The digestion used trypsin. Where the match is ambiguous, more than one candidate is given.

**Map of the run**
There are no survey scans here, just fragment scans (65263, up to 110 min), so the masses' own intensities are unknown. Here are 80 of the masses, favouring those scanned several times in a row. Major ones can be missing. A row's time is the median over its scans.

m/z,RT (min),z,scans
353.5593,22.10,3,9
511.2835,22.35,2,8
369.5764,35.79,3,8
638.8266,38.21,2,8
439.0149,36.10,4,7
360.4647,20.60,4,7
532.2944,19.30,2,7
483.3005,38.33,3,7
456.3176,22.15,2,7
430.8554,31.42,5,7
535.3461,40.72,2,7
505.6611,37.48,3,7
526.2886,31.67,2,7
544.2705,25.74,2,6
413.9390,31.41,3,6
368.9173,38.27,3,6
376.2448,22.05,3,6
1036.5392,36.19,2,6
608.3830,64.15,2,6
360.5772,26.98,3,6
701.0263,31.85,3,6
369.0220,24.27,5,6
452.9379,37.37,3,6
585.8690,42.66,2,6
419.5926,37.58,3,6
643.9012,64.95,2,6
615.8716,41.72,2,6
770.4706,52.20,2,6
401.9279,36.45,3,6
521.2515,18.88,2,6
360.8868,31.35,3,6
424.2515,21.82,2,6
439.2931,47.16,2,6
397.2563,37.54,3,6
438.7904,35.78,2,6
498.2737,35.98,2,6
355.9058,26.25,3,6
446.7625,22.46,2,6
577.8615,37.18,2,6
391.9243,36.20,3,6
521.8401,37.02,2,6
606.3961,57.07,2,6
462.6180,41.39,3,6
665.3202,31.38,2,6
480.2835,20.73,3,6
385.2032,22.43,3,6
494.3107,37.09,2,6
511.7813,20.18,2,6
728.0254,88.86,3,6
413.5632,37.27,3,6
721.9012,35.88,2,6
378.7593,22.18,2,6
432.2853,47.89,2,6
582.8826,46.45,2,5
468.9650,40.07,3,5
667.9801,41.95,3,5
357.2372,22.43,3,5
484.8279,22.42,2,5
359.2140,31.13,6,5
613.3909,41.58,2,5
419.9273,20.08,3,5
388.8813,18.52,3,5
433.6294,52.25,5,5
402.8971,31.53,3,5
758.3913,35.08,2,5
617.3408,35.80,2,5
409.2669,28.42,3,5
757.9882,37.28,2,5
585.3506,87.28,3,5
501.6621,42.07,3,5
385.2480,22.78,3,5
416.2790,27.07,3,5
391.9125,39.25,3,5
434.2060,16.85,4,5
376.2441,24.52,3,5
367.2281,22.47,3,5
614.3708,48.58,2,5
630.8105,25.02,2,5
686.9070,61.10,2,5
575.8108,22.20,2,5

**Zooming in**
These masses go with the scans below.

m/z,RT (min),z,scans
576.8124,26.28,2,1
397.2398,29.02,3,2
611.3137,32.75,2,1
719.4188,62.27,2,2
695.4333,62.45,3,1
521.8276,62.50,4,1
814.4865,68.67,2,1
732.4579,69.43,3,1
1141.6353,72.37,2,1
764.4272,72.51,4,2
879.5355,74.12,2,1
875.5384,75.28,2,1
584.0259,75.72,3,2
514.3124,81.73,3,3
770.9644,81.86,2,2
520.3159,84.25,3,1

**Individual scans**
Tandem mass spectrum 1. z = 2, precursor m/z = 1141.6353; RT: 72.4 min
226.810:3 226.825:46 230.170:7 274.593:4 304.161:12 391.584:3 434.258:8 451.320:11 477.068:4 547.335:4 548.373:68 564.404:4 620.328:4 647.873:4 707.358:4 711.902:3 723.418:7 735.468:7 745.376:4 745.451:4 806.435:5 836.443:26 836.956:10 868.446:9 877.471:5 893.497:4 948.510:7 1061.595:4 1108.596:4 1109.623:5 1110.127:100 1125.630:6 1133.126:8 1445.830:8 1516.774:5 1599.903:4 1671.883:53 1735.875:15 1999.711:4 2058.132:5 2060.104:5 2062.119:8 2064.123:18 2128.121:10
Shortlist:
1. (+304.21)-GSGNSVAALLGNSN(+0.98)GNLK(+304.21) [likely, 75%]
2. (+304.21)-GSGNSVAALLGN(+0.98)SNGNLK(+304.21) [unlikely, 10%]
Identified fragments for the first candidate: 451.320 -> y(1)+ +K(+304.21); 564.404 -> y(2)+ +L; 735.468 -> y(4)+ +GN; 1108.596 -> y(8)+; 620.328 -> b(4)+; 707.358 -> b(5)+ +S; 806.435 -> b(6)+ +V; 877.471 -> b(7)+ +A; 948.510 -> b(8)+ +A; 1061.595 -> b(9)+ +L; 1133.126 -> parent-NH3++

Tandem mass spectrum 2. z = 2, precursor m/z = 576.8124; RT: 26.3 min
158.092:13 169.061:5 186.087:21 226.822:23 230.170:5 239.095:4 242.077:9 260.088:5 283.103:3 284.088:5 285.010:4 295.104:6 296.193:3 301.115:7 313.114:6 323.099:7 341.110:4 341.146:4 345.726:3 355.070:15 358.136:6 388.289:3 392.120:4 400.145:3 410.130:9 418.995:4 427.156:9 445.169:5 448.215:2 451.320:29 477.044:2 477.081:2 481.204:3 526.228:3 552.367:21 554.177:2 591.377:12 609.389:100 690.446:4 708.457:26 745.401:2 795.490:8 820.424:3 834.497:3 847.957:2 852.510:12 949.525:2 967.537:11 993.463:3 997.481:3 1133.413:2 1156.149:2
Shortlist:
1. NADGSVGTK(+304.21) [confident, 99%]
Identified fragments: 451.320 -> y(1)+ +K(+304.21); 552.367 -> y(2)+ +T; 609.389 -> y(3)+ +G; 708.457 -> y(4)+ +V; 795.490 -> y(5)+ +S; 852.510 -> y(6)+ +G; 967.537 -> y(7)+ +D; 186.087 -> b(2)+ +NA; 301.115 -> b(3)+ +D; 358.136 -> b(4)+ +G; 445.169 -> b(5)+ +S; 591.377 -> y(3)-H2O+; 690.446 -> y(4)-H2O+; 345.726 -> y(4)-H2O++; 834.497 -> y(6)-H2O+; 949.525 -> y(7)-H2O+; 169.061 -> b(2)-NH3+; 283.103 -> b(3)-H2O+; 284.088 -> b(3)-NH3+; 341.110 -> b(4)-NH3+; 427.156 -> b(5)-H2O+; 526.228 -> b(6)-H2O+; 158.092 -> a(2)+; 242.077 -> int(DGS-H2O); 260.088 -> int(DGS)

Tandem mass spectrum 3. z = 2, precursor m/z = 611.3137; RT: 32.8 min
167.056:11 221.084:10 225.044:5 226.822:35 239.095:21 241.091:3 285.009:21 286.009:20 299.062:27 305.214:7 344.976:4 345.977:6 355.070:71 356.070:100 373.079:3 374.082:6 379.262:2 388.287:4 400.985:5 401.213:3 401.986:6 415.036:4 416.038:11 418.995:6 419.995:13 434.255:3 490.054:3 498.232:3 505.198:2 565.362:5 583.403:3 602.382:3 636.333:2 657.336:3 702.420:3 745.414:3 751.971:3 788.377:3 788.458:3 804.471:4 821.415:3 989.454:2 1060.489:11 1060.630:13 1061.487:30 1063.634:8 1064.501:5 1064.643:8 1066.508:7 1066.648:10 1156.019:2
Shortlist:
1. (+304.21)-EMAANPER [probable, 90%]
Identified fragments: 401.213 -> y(3)+ +PER; 657.336 -> y(6)+ +AAN; 788.377 -> y(7)+ +M; 434.255 -> b(1)+ +(+304.21)-E; 636.333 -> b(3)+ +MA; 821.415 -> b(5)+ +AN; 498.232 -> y(4)-NH3+; 305.214 -> tag ion

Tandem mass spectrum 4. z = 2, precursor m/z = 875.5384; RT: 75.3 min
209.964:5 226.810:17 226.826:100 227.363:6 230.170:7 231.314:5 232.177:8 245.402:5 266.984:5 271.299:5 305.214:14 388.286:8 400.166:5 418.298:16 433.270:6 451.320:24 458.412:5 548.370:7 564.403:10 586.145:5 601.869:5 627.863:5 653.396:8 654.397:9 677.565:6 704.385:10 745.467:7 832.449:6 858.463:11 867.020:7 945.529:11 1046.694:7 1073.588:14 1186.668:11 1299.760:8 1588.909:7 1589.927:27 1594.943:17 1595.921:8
Shortlist:
1. (+304.21)-LNGDQLQILK(+304.21) [confident, 99%]
Identified fragments: 451.320 -> y(1)+ +K(+304.21); 564.403 -> y(2)+ +L; 1046.694 -> y(6)+; 418.298 -> b(1)+ +(+304.21)-L; 704.385 -> b(4)+ +NGD; 832.449 -> b(5)+ +Q; 945.529 -> b(6)+ +L; 1073.588 -> b(7)+ +Q; 1186.668 -> b(8)+ +I; 1299.760 -> b(9)+ +L; 867.020 -> parent-NH3++; 305.214 -> tag ion

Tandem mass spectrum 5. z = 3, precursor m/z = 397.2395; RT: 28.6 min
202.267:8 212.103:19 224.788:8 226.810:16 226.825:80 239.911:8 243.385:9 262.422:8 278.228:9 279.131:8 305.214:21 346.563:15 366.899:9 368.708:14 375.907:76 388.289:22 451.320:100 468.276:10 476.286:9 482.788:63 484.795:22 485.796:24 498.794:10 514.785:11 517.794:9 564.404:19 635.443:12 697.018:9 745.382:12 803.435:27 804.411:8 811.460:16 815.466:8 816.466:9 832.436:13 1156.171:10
Shortlist: no peptide assigned

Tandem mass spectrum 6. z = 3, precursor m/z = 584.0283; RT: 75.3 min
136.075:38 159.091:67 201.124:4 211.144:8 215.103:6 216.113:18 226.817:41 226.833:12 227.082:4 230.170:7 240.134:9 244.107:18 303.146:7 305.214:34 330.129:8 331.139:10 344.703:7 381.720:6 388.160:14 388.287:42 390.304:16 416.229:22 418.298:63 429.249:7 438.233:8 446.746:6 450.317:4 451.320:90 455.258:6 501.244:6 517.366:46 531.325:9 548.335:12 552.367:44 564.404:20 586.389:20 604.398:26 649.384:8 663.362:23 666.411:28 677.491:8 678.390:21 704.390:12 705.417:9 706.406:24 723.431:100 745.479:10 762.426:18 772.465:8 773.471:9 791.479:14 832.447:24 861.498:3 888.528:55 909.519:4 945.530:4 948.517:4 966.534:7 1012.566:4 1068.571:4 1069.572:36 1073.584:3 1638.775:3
The same neutral mass as scan 4, in a different charge state and at about the same time. The peaks in common include scan 4's b(1)+, b(4)+, b(5)+, b(6)+, b(7)+, y(1)+ and y(2)+.
Shortlist:
1. (+304.21)-LNGDQLQILK(+304.21) [confident, 99%]
Identified fragments: 451.320 -> y(1)+ +K(+304.21); 564.404 -> y(2)+ +L; 677.491 -> y(3)+ +I; 418.298 -> b(1)+ +(+304.21)-L; 704.390 -> b(4)+ +NGD; 832.447 -> b(5)+ +Q; 945.530 -> b(6)+ +L; 1073.584 -> b(7)+ +Q; 390.304 -> a(1)+; 305.214 -> tag ion

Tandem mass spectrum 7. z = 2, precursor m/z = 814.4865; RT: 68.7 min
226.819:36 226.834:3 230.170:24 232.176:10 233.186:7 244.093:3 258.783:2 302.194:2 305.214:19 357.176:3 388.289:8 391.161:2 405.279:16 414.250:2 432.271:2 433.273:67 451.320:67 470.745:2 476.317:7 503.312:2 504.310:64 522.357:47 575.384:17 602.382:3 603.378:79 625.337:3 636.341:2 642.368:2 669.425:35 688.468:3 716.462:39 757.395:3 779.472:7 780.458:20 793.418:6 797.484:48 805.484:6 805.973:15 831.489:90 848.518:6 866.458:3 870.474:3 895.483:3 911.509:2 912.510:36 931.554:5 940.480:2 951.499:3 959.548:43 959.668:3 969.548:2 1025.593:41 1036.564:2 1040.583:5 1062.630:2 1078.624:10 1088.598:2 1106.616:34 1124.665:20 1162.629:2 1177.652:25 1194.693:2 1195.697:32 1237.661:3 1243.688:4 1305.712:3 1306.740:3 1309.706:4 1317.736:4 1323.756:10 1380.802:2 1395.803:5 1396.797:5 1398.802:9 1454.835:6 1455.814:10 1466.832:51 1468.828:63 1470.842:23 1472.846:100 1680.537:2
Shortlist:
1. (+304.21)-QAVLDQFAK(+304.21) [confident, 99%]
Identified fragments: 451.320 -> y(1)+ +K(+304.21); 522.357 -> y(2)+ +A; 669.425 -> y(3)+ +F; 797.484 -> y(4)+ +Q; 912.510 -> y(5)+ +D; 1025.593 -> y(6)+ +L; 1124.665 -> y(7)+ +V; 1195.697 -> y(8)+ +A; 433.273 -> b(1)+ +(+304.21)-Q; 504.310 -> b(2)+ +A; 603.378 -> b(3)+ +V; 716.462 -> b(4)+ +L; 831.489 -> b(5)+ +D; 959.548 -> b(6)+ +Q; 1106.616 -> b(7)+ +F; 1177.652 -> b(8)+ +A; 779.472 -> y(4)-H2O+; 780.458 -> y(4)-NH3+; 895.483 -> y(5)-NH3+; 1088.598 -> b(7)-H2O+; 405.279 -> a(1)+; 476.317 -> a(2)+; 575.384 -> a(3)+; 688.468 -> a(4)+; 931.554 -> a(6)+; 1078.624 -> a(7)+; 805.484 -> parent-H2O++; 805.973 -> parent-NH3++; 244.093 -> int(DQ); 357.176 -> int(LDQ); 391.161 -> int(DQF); 305.214 -> tag ion

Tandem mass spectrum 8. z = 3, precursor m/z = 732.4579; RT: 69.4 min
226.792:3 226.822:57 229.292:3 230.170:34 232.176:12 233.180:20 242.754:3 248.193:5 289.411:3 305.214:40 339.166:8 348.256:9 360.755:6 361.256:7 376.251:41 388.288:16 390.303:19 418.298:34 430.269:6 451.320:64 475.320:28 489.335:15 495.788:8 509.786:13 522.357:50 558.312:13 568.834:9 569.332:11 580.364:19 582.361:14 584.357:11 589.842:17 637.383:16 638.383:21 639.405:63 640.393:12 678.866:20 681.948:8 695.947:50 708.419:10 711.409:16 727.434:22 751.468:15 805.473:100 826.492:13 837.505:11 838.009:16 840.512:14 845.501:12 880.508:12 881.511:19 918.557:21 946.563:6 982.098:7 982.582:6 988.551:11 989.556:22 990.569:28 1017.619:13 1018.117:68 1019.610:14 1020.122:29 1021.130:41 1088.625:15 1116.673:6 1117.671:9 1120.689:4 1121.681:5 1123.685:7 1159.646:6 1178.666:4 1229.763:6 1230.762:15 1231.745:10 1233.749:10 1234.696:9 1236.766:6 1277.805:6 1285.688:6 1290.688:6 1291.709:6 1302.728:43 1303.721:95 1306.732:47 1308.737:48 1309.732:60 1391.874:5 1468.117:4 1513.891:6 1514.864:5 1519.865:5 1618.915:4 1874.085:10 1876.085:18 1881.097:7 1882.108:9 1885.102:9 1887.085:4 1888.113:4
Shortlist:
1. (+304.21)-IAQDLK(+304.21)LPADAK(+304.21) [confident, 99%]
Identified fragments: 451.320 -> y(1)+ +K(+304.21); 522.357 -> y(2)+ +A; 637.383 -> y(3)+ +D; 708.419 -> y(4)+ +A; 805.473 -> y(5)+ +P; 918.557 -> y(6)+ +L; 418.298 -> b(1)+ +(+304.21)-I; 489.335 -> b(2)+ +A; 845.501 -> b(5)+ +QDL; 1277.805 -> b(6)+ +K(+304.21); 639.405 -> b(6)++; 695.947 -> b(7)++ +L; 837.505 -> b(10)++ +PAD; 390.303 -> a(1)+; 305.214 -> tag ion; 838.009 -> b(10)++ iso1

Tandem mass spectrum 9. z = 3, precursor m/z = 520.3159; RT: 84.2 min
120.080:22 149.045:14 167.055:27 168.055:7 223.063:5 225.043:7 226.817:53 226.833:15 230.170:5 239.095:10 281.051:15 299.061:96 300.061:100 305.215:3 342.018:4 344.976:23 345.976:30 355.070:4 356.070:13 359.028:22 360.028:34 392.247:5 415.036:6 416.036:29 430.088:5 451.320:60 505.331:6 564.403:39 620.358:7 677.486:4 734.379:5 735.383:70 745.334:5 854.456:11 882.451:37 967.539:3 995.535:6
Shortlist:
1. (+304.21)-SLDDFLIK(+304.21) [confident, 99%]
Identified fragments: 451.320 -> y(1)+ +K(+304.21); 564.403 -> y(2)+ +I; 677.486 -> y(3)+ +L; 392.247 -> b(1)+ +(+304.21)-S; 505.331 -> b(2)+ +L; 620.358 -> b(3)+ +D; 735.383 -> b(4)+ +D; 882.451 -> b(5)+ +F; 995.535 -> b(6)+ +L; 854.456 -> a(5)+; 967.539 -> a(6)+; 120.080 -> immonium F; 305.215 -> tag ion

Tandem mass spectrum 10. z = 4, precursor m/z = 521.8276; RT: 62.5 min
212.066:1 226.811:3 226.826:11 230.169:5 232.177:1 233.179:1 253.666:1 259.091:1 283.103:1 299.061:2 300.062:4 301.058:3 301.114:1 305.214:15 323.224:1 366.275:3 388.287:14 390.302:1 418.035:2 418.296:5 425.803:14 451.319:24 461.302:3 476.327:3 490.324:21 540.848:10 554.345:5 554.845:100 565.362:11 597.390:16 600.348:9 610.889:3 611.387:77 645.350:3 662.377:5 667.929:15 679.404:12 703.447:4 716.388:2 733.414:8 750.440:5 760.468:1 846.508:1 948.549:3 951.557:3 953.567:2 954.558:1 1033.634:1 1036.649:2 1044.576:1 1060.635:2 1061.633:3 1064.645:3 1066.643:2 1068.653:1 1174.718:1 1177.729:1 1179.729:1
Shortlist:
1. (+304.21)-IK(+304.21)EELIANNK(+304.21) [confident, 99%]
Identified fragments: 451.319 -> y(1)+ +K(+304.21); 565.362 -> y(2)+ +N; 679.404 -> y(3)+ +N; 750.440 -> y(4)+ +A; 418.296 -> b(1)+ +(+304.21)-I; 425.803 -> b(2)++ +K(+304.21); 490.324 -> b(3)++ +E; 554.845 -> b(4)++ +E; 611.387 -> b(5)++ +L; 667.929 -> b(6)++ +I; 703.447 -> b(7)++ +A; 760.468 -> b(8)++ +N; 662.377 -> y(3)-NH3+; 733.414 -> y(4)-NH3+; 390.302 -> a(1)+; 259.091 -> int(EE); 305.214 -> tag ion

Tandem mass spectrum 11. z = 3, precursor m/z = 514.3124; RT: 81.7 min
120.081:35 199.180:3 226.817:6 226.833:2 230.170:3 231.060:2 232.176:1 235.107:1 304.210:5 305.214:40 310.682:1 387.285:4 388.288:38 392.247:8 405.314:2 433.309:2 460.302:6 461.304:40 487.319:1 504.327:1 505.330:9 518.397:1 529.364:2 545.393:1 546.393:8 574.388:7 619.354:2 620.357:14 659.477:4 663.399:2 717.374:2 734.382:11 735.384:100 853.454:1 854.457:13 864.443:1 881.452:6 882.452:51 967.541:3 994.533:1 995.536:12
Shortlist: not identified

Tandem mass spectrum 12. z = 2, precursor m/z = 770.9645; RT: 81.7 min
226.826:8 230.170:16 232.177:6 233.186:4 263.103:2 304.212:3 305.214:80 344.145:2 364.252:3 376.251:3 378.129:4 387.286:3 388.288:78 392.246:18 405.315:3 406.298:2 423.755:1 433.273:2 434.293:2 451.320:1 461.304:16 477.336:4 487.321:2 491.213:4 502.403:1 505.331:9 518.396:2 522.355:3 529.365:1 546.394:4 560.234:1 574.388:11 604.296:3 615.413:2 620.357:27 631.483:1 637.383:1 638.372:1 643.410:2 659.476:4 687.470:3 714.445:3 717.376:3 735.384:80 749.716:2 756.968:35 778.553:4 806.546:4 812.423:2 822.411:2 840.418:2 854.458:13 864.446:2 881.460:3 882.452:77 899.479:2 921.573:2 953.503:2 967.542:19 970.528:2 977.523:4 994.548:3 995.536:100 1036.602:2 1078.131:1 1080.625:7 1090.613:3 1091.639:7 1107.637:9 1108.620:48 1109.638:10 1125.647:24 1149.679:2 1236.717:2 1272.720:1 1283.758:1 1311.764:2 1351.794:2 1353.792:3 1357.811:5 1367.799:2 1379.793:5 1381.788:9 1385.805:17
Shortlist: unknown

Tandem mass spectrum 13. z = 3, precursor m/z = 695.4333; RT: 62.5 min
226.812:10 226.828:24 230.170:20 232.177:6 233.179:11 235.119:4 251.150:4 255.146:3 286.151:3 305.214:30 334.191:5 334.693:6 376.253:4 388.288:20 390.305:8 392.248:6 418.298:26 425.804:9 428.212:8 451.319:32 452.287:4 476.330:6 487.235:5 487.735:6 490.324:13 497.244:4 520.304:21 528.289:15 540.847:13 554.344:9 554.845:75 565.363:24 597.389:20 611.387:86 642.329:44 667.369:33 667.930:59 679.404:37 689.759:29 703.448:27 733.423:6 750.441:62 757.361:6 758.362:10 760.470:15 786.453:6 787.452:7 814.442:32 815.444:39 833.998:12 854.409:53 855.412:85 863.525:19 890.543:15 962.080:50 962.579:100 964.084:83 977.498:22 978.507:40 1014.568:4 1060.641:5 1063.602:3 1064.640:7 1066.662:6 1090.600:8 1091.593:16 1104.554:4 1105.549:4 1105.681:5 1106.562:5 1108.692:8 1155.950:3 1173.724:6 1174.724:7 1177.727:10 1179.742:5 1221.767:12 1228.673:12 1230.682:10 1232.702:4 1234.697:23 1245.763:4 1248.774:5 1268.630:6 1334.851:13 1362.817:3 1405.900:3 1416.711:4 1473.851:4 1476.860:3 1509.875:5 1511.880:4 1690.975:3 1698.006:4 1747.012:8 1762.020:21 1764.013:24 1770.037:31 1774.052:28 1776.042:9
Same neutral mass as scan 10, at another charge and at about the same time. Shared peaks include that scan's b(5)++, b(6)++, b(7)++, b(8)++, y(1)+, y(2)+, y(3)+ and y(4)+.
Shortlist:
1. (+304.21)-IK(+304.21)EELIANNK(+304.21) [confident, 99%]
Identified fragments: 451.319 -> y(1)+ +K(+304.21); 565.363 -> y(2)+ +N; 679.404 -> y(3)+ +N; 750.441 -> y(4)+ +A; 863.525 -> y(5)+ +I; 1234.697 -> y(8)+ +EEL; 833.998 -> y(9)++ +K(+304.21); 418.298 -> b(1)+ +(+304.21)-I; 425.804 -> b(2)++ +K(+304.21); 490.324 -> b(3)++ +E; 1108.692 -> b(4)+ +E; 554.845 -> b(4)++; 1221.767 -> b(5)+ +L; 611.387 -> b(5)++; 1334.851 -> b(6)+ +I; 667.930 -> b(6)++; 1405.900 -> b(7)+ +A; 703.448 -> b(7)++; 760.470 -> b(8)++ +N; 390.305 -> a(1)+; 689.759 -> parent-NH3+++; 305.214 -> tag ion
Probably co-isolated: (+304.21)-SQFFYIHPDNPQQR/3 at m/z 694.36, with 520.304 -> b(2)+; 528.289 -> y(4)+; 642.329 -> y(5)+; 667.369 -> b(3)+; 757.361 -> y(6)+; 814.442 -> b(4)+; 854.409 -> y(7)+; 977.498 -> b(5)+; 1104.554 -> y(9)+

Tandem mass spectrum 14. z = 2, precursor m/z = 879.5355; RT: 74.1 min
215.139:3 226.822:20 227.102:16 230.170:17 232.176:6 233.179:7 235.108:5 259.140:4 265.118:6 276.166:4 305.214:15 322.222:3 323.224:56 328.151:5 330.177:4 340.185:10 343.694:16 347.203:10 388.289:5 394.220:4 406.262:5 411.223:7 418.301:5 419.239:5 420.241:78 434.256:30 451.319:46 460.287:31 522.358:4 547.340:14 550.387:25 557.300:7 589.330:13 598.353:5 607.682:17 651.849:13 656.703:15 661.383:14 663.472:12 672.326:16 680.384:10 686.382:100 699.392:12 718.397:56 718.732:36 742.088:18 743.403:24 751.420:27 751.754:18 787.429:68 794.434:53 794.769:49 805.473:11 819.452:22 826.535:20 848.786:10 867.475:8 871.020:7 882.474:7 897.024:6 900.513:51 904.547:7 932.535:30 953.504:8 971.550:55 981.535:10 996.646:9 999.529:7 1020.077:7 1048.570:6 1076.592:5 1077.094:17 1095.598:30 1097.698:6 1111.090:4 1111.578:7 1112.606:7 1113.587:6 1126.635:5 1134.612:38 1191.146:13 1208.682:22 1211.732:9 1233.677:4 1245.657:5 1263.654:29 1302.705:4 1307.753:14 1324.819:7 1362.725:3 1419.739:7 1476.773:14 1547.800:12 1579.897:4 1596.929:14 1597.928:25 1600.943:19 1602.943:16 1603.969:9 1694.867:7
Shortlist:
1. (+304.21)-EINTGIYIVK(+304.21) [confident, 99%]
Identified fragments: 451.319 -> y(1)+ +K(+304.21); 550.387 -> y(2)+ +V; 663.472 -> y(3)+ +I; 826.535 -> y(4)+ +Y; 996.646 -> y(6)+ +GI; 1097.698 -> y(7)+ +T; 1211.732 -> y(8)+ +N; 1324.819 -> y(9)+ +I; 434.256 -> b(1)+ +(+304.21)-E; 547.340 -> b(2)+ +I; 661.383 -> b(3)+ +N; 819.452 -> b(5)+ +TG; 932.535 -> b(6)+ +I; 1095.598 -> b(7)+ +Y; 1208.682 -> b(8)+ +I; 1307.753 -> b(9)+ +V; 406.262 -> a(1)+; 904.547 -> a(6)+; 871.020 -> parent-NH3++; 305.214 -> tag ion

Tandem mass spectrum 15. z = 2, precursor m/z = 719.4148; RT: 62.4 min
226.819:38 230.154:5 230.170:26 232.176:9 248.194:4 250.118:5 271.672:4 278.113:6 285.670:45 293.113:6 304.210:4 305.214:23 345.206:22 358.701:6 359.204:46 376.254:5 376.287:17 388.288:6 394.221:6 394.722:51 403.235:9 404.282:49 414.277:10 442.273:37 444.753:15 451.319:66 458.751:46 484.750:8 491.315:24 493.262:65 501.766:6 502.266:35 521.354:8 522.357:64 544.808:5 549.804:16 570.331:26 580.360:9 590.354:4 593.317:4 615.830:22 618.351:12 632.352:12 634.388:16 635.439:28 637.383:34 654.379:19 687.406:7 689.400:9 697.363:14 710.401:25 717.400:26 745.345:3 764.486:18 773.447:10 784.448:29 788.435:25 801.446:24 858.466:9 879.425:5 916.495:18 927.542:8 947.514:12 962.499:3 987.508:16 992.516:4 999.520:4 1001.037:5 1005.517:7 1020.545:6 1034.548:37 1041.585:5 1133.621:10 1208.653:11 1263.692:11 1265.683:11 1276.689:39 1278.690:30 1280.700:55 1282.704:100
Shortlist:
1. (+304.21)-VSYFGQ(+0.98)K(+304.21) [confident, 99%]
Identified fragments: 451.319 -> y(1)+ +K(+304.21); 580.360 -> y(2)+ +Q(+0.98); 637.383 -> y(3)+ +G; 784.448 -> y(4)+ +F; 947.514 -> y(5)+ +Y; 1034.548 -> y(6)+ +S; 404.282 -> b(1)+ +(+304.21)-V; 491.315 -> b(2)+ +S; 654.379 -> b(3)+ +Y; 801.446 -> b(4)+ +F; 858.466 -> b(5)+ +G; 987.508 -> b(6)+ +Q(+0.98); 376.287 -> a(1)+; 773.447 -> a(4)+; 305.214 -> tag ion

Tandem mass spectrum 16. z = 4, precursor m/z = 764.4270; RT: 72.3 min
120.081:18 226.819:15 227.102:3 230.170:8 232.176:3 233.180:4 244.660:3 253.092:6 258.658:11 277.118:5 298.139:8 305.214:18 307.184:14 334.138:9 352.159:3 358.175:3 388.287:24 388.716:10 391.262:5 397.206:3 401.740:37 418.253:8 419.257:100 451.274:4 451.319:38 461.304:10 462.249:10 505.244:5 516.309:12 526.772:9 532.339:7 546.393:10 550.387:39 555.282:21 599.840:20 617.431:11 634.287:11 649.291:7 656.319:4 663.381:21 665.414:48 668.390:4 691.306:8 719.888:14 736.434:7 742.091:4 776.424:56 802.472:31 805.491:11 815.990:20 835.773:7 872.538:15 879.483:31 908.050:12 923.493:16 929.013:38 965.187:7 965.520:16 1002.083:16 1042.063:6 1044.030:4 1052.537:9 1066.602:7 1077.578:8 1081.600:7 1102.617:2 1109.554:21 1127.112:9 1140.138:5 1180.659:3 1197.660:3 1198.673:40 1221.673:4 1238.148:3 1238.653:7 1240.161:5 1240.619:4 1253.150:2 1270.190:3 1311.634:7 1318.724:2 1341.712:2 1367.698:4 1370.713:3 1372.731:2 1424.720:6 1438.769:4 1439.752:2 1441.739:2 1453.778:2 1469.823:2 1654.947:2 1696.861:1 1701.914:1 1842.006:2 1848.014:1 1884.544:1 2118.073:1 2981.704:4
Shortlist:
1. (+304.21)-NPPYFEGMALK(+304.21)PEAVHDVK(+304.21) [confident, 99%]
Identified fragments: 451.319 -> y(1)+ +K(+304.21); 550.387 -> y(2)+ +V; 665.414 -> y(3)+ +D; 802.472 -> y(4)+ +H; 401.740 -> y(4)++; 451.274 -> y(5)++ +V; 1198.673 -> y(8)+ +PEA; 599.840 -> y(8)++; 815.990 -> y(9)++ +K(+304.21); 872.538 -> y(10)++ +L; 908.050 -> y(11)++ +A; 1002.083 -> y(13)++ +GM; 668.390 -> y(13)+++; 1066.602 -> y(14)++ +E; 1140.138 -> y(15)++ +F; 1221.673 -> y(16)++ +Y; 1270.190 -> y(17)++ +P; 1318.724 -> y(18)++ +P; 879.483 -> y(18)+++; 419.257 -> b(1)+ +(+304.21)-N; 516.309 -> b(2)+ +P; 776.424 -> b(4)+ +PY; 923.493 -> b(5)+ +F; 1052.537 -> b(6)+ +E; 1109.554 -> b(7)+ +G; 1311.634 -> b(9)+ +MA; 1424.720 -> b(10)+ +L; 929.013 -> b(11)++ +K(+304.21); 1042.063 -> b(13)++ +PE; 1077.578 -> b(14)++ +A; 1127.112 -> b(15)++ +V; 1253.150 -> b(17)++ +HD; 835.773 -> b(17)+++; 1180.659 -> y(8)-H2O+; 391.262 -> a(1)+; 227.102 -> int(PE); 253.092 -> int(HD); 277.118 -> int(FE); 298.139 -> int(PEA); 334.138 -> int(FEG); 352.159 -> int(VHD); 358.175 -> int(PPY); 397.206 -> int(PEAV); 505.244 -> int(PPYF); 546.393 -> int(LK(+304.21)); 617.431 -> int(ALK(+304.21)); 634.287 -> int(PPYFE); 649.291 -> int(PEAVHD); 691.306 -> int(PPYFEG); 120.081 -> immonium F; 305.214 -> tag ion

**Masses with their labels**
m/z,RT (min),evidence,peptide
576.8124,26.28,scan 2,NADGSVGTK(+304.21)
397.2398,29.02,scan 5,no label
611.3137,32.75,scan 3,(+304.21)-EMAANPER
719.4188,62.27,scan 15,(+304.21)-VSYFGQ(+0.98)K(+304.21)
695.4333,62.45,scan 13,(+304.21)-IK(+304.21)EELIANNK(+304.21)
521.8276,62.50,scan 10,(+304.21)-IK(+304.21)EELIANNK(+304.21)
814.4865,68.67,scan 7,(+304.21)-QAVLDQFAK(+304.21)
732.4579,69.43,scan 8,(+304.21)-IAQDLK(+304.21)LPADAK(+304.21)
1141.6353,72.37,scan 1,(+304.21)-GSGNSVAALLGNSN(+0.98)GNLK(+304.21) (uncertain)
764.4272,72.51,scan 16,(+304.21)-NPPYFEGMALK(+304.21)PEAVHDVK(+304.21)
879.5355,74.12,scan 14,(+304.21)-EINTGIYIVK(+304.21)
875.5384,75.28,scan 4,(+304.21)-LNGDQLQILK(+304.21)
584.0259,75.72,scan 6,(+304.21)-LNGDQLQILK(+304.21)
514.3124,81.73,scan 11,no label
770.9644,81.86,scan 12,no label
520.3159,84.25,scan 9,(+304.21)-SLDDFLIK(+304.21)